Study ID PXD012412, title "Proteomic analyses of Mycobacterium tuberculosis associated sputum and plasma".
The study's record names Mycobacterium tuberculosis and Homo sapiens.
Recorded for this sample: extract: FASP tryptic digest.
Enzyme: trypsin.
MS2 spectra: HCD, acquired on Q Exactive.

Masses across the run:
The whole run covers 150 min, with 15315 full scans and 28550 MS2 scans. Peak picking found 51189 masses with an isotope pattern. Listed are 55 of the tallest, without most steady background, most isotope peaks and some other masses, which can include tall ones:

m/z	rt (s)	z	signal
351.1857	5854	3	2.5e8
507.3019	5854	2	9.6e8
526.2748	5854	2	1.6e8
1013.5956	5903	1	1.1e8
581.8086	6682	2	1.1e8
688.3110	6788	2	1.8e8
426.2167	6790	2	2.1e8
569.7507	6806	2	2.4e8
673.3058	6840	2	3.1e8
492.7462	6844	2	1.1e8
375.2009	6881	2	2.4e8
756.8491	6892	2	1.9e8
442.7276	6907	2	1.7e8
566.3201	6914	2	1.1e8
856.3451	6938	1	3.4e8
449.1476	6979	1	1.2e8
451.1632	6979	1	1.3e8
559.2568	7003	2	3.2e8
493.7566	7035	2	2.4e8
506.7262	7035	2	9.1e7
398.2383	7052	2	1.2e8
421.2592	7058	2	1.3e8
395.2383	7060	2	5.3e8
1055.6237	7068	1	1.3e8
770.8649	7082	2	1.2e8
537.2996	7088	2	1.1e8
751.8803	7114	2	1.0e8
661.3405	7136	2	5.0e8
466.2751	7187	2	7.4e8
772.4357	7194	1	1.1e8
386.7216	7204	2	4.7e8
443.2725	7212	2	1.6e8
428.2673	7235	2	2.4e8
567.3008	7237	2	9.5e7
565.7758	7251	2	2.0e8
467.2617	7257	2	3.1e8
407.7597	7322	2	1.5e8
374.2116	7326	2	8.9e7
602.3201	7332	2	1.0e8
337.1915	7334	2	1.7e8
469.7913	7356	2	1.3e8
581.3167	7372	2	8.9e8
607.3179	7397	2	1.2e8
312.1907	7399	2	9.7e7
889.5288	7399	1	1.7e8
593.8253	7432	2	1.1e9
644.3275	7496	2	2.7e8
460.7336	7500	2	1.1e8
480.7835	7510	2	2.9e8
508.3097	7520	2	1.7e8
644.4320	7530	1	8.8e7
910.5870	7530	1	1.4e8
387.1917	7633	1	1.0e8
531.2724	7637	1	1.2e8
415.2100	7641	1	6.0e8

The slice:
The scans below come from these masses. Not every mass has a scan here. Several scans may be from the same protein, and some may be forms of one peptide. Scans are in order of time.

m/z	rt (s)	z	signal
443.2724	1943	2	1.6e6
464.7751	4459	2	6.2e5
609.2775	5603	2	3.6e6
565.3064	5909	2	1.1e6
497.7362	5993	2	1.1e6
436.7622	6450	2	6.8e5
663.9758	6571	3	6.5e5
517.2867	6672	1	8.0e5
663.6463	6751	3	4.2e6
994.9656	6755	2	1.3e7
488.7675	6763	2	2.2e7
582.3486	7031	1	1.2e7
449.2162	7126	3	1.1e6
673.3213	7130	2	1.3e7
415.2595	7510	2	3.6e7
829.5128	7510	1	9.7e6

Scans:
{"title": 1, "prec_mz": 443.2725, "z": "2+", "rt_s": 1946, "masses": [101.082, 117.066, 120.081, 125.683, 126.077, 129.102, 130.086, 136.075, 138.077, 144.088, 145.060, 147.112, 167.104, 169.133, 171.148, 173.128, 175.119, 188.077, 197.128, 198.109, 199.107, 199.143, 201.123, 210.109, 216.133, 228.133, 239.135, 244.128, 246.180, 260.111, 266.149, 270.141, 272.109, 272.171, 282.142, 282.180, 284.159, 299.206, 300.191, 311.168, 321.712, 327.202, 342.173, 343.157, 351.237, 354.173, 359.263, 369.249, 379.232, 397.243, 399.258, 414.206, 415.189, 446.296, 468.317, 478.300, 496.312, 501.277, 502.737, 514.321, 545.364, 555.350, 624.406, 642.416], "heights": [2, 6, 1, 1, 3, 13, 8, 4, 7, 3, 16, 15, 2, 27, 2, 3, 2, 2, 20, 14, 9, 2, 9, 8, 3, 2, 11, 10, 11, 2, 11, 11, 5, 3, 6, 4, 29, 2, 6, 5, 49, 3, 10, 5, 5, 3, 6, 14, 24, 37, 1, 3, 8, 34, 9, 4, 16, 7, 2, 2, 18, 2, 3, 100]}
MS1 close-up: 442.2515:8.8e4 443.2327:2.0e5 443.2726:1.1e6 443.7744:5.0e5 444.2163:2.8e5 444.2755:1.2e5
Hits:
1. SGVPVSLVK: very high
From: BPI fold-containing family B member 1 (BPIFB1, Q8TDL5)
Peak identities:
147.11 y(1)
246.18 y(2)
359.26 y(3)
446.30 y(4)
545.36 y(5)
642.42 y(6)
321.71 y(6) 2+
145.06 b(2)
244.13 b(3)
129.10 y(1)-H2O
130.09 y(1)-NH3
624.41 y(6)-H2O
117.07 a(2)
216.13 a(3)
169.13 int VP-CO
173.13 int SL-CO
197.13 int VP
201.12 int SL
266.15 int PVS-H2O
282.18 int VSL-H2O
284.16 int PVS
300.19 int VSL
397.24 int PVSL
399.26 int VSLV
496.31 int PVSLV

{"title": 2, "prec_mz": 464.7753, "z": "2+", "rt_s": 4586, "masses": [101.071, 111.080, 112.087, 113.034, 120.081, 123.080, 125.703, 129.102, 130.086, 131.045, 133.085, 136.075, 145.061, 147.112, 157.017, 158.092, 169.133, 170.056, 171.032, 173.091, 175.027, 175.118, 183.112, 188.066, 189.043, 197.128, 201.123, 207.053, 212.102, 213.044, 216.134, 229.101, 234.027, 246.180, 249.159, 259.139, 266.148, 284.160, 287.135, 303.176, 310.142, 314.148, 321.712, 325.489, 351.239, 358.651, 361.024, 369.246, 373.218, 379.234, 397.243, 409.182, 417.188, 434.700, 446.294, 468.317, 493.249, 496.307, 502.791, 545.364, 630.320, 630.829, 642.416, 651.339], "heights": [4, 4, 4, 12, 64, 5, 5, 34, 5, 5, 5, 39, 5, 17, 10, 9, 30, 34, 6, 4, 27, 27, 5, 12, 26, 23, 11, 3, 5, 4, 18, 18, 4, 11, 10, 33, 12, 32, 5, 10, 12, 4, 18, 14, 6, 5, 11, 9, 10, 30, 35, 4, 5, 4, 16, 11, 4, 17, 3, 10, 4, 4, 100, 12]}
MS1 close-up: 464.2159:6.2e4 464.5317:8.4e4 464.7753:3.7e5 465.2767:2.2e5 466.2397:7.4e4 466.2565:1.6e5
Against scan 1, this peptide measures about 43.01 Da heavier. Shared peaks include that scan's y(1), y(2), y(4), y(5), y(6) and y(6) 2+. Moved by the same mass: scan 1's b(2) to 188.07, b(3) to 287.14.
Hits:
1. [Carbamyl]-SGVPVSLVK: high
From: BPI fold-containing family B member 1 (BPIFB1, Q8TDL5)
Peak identities:
147.11 y(1)
246.18 y(2)
446.29 y(4)
545.36 y(5)
642.42 y(6)
321.71 y(6) 2+
131.05 b(1)
188.07 b(2)
287.14 b(3)
129.10 y(1)-H2O
130.09 y(1)-NH3
170.06 b(2)-H2O
259.14 a(3)
266.15 int PVS-H2O
284.16 int PVS
397.24 int PVSL

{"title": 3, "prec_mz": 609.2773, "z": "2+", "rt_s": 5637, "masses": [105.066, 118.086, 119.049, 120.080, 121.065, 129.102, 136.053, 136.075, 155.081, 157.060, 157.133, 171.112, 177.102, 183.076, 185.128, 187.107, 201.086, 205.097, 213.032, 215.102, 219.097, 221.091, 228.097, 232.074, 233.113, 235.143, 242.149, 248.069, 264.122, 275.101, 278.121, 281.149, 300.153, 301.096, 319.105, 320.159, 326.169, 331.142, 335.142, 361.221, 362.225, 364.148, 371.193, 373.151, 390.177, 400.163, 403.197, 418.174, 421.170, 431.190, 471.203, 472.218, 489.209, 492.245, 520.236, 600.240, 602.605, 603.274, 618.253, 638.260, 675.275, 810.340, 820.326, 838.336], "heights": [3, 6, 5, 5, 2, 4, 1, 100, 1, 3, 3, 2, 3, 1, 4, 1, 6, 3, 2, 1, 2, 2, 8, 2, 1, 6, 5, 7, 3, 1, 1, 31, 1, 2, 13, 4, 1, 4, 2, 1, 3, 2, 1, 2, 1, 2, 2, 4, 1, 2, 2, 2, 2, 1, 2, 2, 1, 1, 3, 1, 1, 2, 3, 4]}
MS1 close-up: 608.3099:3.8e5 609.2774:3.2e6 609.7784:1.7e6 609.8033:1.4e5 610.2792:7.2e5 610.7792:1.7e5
Hits:
1. SC[Carbamidomethyl]AVAEYGVYV: very high
From: Haptoglobin (HP, P00738) (or a close relative)
Peak identities:
118.09 y(1)
281.15 y(2)
248.07 b(2)
319.11 b(3)
418.17 b(4)
489.21 b(5)
618.25 b(6)
838.34 b(8)
301.10 b(3)-H2O
400.16 b(4)-H2O
471.20 b(5)-H2O
600.24 b(6)-H2O
820.33 b(8)-H2O
390.18 a(4)
810.34 a(8)
171.11 int AV
183.08 int AE-H2O
201.09 int AE
221.09 int YG
232.07 int C[Carbamidomethyl]A
242.15 int AVA
300.15 int VAE
320.16 int YGV
331.14 int C[Carbamidomethyl]AV
364.15 int AEY
371.19 int AVAE
421.17 int AEYG
136.08 Y immonium

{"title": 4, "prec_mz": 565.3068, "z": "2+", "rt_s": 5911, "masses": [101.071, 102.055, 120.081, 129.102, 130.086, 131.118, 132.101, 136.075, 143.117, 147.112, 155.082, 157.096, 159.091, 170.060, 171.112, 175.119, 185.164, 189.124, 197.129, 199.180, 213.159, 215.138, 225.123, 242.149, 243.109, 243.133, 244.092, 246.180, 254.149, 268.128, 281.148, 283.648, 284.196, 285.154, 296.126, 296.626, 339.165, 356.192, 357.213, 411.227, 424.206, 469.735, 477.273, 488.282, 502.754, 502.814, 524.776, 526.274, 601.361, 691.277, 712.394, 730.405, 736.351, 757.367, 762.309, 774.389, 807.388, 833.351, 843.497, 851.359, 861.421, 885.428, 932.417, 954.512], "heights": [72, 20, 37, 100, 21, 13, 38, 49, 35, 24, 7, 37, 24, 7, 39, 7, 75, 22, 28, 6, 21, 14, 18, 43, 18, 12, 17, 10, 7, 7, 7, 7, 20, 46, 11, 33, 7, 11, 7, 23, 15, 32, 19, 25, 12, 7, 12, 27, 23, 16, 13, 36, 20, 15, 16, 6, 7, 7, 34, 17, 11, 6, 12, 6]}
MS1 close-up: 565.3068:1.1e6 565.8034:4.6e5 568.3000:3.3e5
Hits:
1. IQGTLEDQII: moderate
From: Myosin-2 (MYH2, Q9UKX2), if the peptide is right
Peak identities:
132.10 y(1)
242.15 b(2)
757.37 b(7)
885.43 b(8)
225.12 b(2)-NH3
101.07 Q immonium
102.06 E immonium

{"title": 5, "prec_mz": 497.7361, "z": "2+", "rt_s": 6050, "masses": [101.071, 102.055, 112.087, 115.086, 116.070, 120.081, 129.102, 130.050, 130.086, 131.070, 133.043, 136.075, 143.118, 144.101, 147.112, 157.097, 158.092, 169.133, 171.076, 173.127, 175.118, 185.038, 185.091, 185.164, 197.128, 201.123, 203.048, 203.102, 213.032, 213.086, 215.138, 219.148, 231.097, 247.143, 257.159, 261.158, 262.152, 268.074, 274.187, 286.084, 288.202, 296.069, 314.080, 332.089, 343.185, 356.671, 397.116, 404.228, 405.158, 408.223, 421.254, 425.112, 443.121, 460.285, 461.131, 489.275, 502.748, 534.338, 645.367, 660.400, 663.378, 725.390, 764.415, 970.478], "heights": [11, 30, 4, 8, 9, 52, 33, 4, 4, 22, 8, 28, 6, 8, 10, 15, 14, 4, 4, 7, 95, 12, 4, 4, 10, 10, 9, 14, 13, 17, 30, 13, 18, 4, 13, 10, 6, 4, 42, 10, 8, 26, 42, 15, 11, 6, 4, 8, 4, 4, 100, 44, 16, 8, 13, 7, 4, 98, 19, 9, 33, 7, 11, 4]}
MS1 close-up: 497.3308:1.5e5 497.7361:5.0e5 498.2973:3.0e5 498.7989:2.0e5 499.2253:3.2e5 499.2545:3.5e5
Hits:
1. C[Pyro-carbamidomethyl]STELFVR: moderate
From: Myosin-binding protein C, slow-type (MYBPC1, Q00872), if the peptide is right
Peak identities:
175.12 y(1)
274.19 y(2)
421.25 y(3)
534.34 y(4)
663.38 y(5)
332.09 b(3)
461.13 b(4)
158.09 y(1)-NH3
257.16 y(2)-NH3
404.23 y(3)-NH3
645.37 y(5)-H2O
213.03 b(2)-H2O
314.08 b(3)-H2O
443.12 b(4)-H2O
203.05 a(2)
203.10 int TE-CO
213.09 int TE-H2O
219.15 int FV-CO
231.10 int TE
247.14 int FV
261.16 int LF
102.06 E immonium
112.09 R-NH3 immonium
120.08 F immonium

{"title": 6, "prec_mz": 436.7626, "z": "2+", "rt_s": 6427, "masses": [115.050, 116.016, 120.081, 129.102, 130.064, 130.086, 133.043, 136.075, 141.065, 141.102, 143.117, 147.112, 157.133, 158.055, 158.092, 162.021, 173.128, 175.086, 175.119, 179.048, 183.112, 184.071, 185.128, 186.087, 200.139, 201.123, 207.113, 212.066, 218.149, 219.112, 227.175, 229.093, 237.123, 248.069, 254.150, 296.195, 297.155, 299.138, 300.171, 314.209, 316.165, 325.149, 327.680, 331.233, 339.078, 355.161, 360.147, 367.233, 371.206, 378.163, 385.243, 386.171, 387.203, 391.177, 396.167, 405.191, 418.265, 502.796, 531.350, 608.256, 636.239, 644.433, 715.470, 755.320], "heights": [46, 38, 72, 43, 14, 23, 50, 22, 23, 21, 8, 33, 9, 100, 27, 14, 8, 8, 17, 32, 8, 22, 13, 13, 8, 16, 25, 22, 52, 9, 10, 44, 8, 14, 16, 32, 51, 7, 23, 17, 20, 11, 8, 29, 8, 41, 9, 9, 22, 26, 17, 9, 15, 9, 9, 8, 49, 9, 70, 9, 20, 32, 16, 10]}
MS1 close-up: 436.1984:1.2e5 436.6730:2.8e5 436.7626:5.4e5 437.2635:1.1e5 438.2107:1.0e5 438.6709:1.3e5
Hits:
1. [Carbamyl]-NALLSLAK: high
From: Annexin A1 (ANXA1, P04083)
Peak identities:
147.11 y(1)
218.15 y(2)
331.23 y(3)
418.27 y(4)
531.35 y(5)
644.43 y(6)
715.47 y(7)
158.06 b(1)
229.09 b(2)
129.10 y(1)-H2O
130.09 y(1)-NH3
200.14 y(2)-H2O
201.12 y(2)-NH3
314.21 y(3)-NH3
212.07 b(2)-NH3
325.15 b(3)-NH3
385.24 int ALLS

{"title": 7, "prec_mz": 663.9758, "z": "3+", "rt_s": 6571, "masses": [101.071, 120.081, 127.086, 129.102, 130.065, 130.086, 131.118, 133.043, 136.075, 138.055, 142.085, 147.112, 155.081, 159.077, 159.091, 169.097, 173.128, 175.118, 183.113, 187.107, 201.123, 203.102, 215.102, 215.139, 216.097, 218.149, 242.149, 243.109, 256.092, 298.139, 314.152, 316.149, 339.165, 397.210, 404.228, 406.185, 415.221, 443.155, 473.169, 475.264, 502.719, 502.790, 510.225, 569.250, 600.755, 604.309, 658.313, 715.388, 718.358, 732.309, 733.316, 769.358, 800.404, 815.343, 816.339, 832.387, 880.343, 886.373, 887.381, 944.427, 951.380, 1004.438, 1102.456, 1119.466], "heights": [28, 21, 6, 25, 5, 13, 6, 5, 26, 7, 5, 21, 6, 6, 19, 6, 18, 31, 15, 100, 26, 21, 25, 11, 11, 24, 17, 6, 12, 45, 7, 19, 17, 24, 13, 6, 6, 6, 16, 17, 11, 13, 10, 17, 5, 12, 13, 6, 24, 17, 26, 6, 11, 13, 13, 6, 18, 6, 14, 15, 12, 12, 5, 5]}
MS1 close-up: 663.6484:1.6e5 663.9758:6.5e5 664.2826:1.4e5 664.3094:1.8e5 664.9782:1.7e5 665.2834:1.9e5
Hits:
1. DVTVLQNTDGN[Deamidated]NNEAWAK: moderate
2. DVTVLQNTDGNN[Deamidated]NEAWAK: very low
These differ only in where the modification sits.
From: Lactotransferrin (LTF, P02788)
Peak identities under the best match:
147.11 y(1)
218.15 y(2)
404.23 y(3)
475.26 y(4)
604.31 y(5)
832.39 y(7)
1004.44 y(9)
502.72 y(9) 2+
1119.47 y(10)
215.10 b(2)
316.15 b(3)
415.22 b(4)
129.10 y(1)-H2O
130.09 y(1)-NH3
201.12 y(2)-NH3
298.14 b(3)-H2O
397.21 b(4)-H2O
187.11 a(2)
216.10 int NT
242.15 int LQ
243.11 int QN
101.07 Q immonium
159.09 W immonium

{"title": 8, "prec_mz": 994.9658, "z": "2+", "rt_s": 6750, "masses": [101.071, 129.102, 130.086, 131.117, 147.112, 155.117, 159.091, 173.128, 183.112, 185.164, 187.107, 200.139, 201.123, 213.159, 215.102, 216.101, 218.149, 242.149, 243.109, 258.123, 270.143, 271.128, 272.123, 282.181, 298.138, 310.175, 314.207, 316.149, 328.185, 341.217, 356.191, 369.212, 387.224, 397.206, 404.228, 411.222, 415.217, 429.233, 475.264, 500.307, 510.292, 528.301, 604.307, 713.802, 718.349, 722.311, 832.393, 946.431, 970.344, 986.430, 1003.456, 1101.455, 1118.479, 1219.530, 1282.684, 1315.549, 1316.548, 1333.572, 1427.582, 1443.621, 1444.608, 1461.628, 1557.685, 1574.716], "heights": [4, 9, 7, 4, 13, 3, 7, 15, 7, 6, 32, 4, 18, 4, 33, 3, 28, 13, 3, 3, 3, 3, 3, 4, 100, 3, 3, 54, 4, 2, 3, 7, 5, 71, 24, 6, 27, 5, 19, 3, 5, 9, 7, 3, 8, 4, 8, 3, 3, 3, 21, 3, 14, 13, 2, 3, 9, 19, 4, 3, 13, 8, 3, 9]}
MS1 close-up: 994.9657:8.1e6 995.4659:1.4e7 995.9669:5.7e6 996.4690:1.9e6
Hits:
1. DVTVLQNTDGNNNEAWAK: very high
From: Lactotransferrin (LTF, P02788)
Peak identities:
147.11 y(1)
218.15 y(2)
404.23 y(3)
475.26 y(4)
604.31 y(5)
718.35 y(6)
832.39 y(7)
946.43 y(8)
1003.46 y(9)
1118.48 y(10)
1219.53 y(11)
1333.57 y(12)
1461.63 y(13)
1574.72 y(14)
215.10 b(2)
316.15 b(3)
415.22 b(4)
528.30 b(5)
129.10 y(1)-H2O
130.09 y(1)-NH3
200.14 y(2)-H2O
201.12 y(2)-NH3
986.43 y(9)-NH3
1101.46 y(10)-NH3
1315.55 y(12)-H2O
1316.55 y(12)-NH3
1443.62 y(13)-H2O
1444.61 y(13)-NH3
722.31 y(13)-H2O 2+
1557.69 y(14)-NH3
298.14 b(3)-H2O
397.21 b(4)-H2O
510.29 b(5)-H2O
187.11 a(2)
387.22 a(4)
500.31 a(5)
185.16 int VL-CO
213.16 int VL
242.15 int LQ
243.11 int QN
258.12 int AW
314.21 int TVL
341.22 int VLQ
356.19 int LQN
101.07 Q immonium
159.09 W immonium

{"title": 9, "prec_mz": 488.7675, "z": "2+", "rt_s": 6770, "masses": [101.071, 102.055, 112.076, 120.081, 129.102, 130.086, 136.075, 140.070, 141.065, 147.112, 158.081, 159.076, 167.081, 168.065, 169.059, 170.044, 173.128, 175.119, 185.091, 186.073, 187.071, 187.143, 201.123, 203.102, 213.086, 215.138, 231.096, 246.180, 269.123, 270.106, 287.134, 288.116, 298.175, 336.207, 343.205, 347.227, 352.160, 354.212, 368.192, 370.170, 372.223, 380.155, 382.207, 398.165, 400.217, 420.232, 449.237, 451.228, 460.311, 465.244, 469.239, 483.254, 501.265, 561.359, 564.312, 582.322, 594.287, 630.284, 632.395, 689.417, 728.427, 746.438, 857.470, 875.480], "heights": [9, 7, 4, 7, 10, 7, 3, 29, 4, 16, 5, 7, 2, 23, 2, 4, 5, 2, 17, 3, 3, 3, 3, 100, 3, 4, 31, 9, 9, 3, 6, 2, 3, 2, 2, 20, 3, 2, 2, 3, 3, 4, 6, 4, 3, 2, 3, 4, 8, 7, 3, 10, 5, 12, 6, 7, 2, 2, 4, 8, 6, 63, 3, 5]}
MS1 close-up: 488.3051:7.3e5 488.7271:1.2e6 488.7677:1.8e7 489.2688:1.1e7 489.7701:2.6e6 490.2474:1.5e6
Hits:
1. TEGGATLTVK: very high
From: Myosin-2 (MYH2, Q9UKX2)
Peak identities:
147.11 y(1)
246.18 y(2)
347.23 y(3)
460.31 y(4)
561.36 y(5)
632.40 y(6)
689.42 y(7)
746.44 y(8)
875.48 y(9)
231.10 b(2)
288.12 b(3)
129.10 y(1)-H2O
130.09 y(1)-NH3
336.21 y(7)-H2O 2+
728.43 y(8)-H2O
857.47 y(9)-H2O
213.09 b(2)-H2O
270.11 b(3)-H2O
398.17 b(5)-H2O
203.10 a(2)
159.08 int EG-CO
169.06 int EG-H2O
173.13 int TV-CO
187.07 int EG
187.14 int TL-CO
201.12 int TV
215.14 int TL
287.13 int GGAT
102.06 E immonium

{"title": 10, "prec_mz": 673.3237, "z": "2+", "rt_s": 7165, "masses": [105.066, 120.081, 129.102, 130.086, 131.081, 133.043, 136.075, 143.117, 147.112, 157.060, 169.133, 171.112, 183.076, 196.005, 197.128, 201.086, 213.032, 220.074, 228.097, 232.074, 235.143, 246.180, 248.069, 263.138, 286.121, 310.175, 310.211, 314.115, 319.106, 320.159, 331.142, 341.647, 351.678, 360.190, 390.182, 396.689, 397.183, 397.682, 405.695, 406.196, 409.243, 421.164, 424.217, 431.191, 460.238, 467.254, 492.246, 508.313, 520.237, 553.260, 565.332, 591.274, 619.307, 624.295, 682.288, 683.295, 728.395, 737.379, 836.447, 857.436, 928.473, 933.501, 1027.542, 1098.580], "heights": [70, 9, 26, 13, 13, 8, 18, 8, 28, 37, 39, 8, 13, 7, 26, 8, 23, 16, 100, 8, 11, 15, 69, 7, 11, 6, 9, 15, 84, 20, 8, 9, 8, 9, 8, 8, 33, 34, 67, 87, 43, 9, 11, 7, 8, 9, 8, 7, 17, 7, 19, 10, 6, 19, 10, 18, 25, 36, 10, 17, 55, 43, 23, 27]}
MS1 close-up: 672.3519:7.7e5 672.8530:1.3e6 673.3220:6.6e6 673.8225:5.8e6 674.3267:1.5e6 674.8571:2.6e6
Against scan 3, this peptide measures about 128.09 Da heavier. Shared peaks include scan 3's b(2) and b(3). Shifted by that mass: scan 3's y(1) to 246.18 (y(2) here), y(2) to 409.24 (y(3) here).
Hits:
1. SC[Carbamidomethyl]AVAEYGVYVK: very high
From: Haptoglobin (HP, P00738) (or a close relative)
Peak identities:
147.11 y(1)
246.18 y(2)
409.24 y(3)
508.31 y(4)
565.33 y(5)
728.40 y(6)
857.44 y(7)
928.47 y(8)
1027.54 y(9)
1098.58 y(10)
248.07 b(2)
319.11 b(3)
129.10 y(1)-H2O
130.09 y(1)-NH3
220.07 a(2)
320.16 int YGV
331.14 int C[Carbamidomethyl]AV
133.04 C(cam) immonium
136.08 Y immonium

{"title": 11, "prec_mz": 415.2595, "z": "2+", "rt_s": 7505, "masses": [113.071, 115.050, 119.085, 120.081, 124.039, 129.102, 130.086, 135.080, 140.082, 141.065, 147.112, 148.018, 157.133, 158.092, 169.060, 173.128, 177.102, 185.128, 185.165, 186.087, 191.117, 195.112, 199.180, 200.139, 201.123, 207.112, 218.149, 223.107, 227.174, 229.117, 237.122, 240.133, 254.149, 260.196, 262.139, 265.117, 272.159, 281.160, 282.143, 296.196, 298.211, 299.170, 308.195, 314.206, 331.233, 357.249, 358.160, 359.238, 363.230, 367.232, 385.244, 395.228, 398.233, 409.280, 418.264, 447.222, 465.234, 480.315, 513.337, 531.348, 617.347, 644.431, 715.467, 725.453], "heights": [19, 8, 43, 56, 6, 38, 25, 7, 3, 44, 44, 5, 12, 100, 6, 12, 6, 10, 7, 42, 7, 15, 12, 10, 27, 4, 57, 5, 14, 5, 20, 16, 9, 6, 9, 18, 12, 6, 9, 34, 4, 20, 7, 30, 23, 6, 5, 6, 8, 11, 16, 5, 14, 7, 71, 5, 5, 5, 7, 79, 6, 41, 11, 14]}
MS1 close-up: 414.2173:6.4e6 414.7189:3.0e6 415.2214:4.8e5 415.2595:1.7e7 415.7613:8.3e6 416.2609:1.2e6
Relative to scan 6, this peptide measures about 43.01 Da lighter. Shared peaks include scan 6's y(1), y(2), y(3), y(4), y(5), y(6) and y(7). Shifted by that mass: that scan's b(2) to 186.09.
Hits:
1. NALLSLAK: very high
From: Annexin A1 (ANXA1, P04083)
Peak identities:
147.11 y(1)
218.15 y(2)
331.23 y(3)
418.26 y(4)
531.35 y(5)
644.43 y(6)
715.47 y(7)
186.09 b(2)
299.17 b(3)
129.10 y(1)-H2O
130.09 y(1)-NH3
200.14 y(2)-H2O
201.12 y(2)-NH3
314.21 y(3)-NH3
513.34 y(5)-H2O
169.06 b(2)-NH3
281.16 b(3)-H2O
282.14 b(3)-NH3
395.23 b(4)-NH3
158.09 a(2)
157.13 int AL-CO
185.13 int AL
199.18 int LL-CO
227.17 int LL
254.15 int SLA-H2O
272.16 int SLA
298.21 int ALL
385.24 int ALLS

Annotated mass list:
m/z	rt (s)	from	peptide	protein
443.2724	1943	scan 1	SGVPVSLVK	BPIFB1
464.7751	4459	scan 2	[Carbamyl]-SGVPVSLVK	BPIFB1
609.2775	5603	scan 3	SC[Carbamidomethyl]AVAEYGVYV	HP (or a close relative)
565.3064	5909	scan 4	IQGTLEDQII (uncertain)	MYH2, if the peptide is right
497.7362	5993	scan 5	C[Pyro-carbamidomethyl]STELFVR (uncertain)	MYBPC1, if the peptide is right
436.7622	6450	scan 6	[Carbamyl]-NALLSLAK	ANXA1
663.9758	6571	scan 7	DVTVLQNTDGN[Deamidated]NNEAWAK (site uncertain)	LTF
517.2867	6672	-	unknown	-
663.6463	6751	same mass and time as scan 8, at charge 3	DVTVLQNTDGNNNEAWAK	LTF
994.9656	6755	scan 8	DVTVLQNTDGNNNEAWAK	LTF
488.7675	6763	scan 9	TEGGATLTVK	MYH2
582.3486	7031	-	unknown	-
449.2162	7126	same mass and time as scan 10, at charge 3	SC[Carbamidomethyl]AVAEYGVYVK	HP (or a close relative)
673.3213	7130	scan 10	SC[Carbamidomethyl]AVAEYGVYVK	HP (or a close relative)
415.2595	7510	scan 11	NALLSLAK	ANXA1
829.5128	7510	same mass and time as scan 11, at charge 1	NALLSLAK	ANXA1

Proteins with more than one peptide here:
- Scans 3 and 10: 2 peptides of Haptoglobin (HP, P00738). These scans cover residues 380-391 of its 406 residues. Each could also come from a close relative.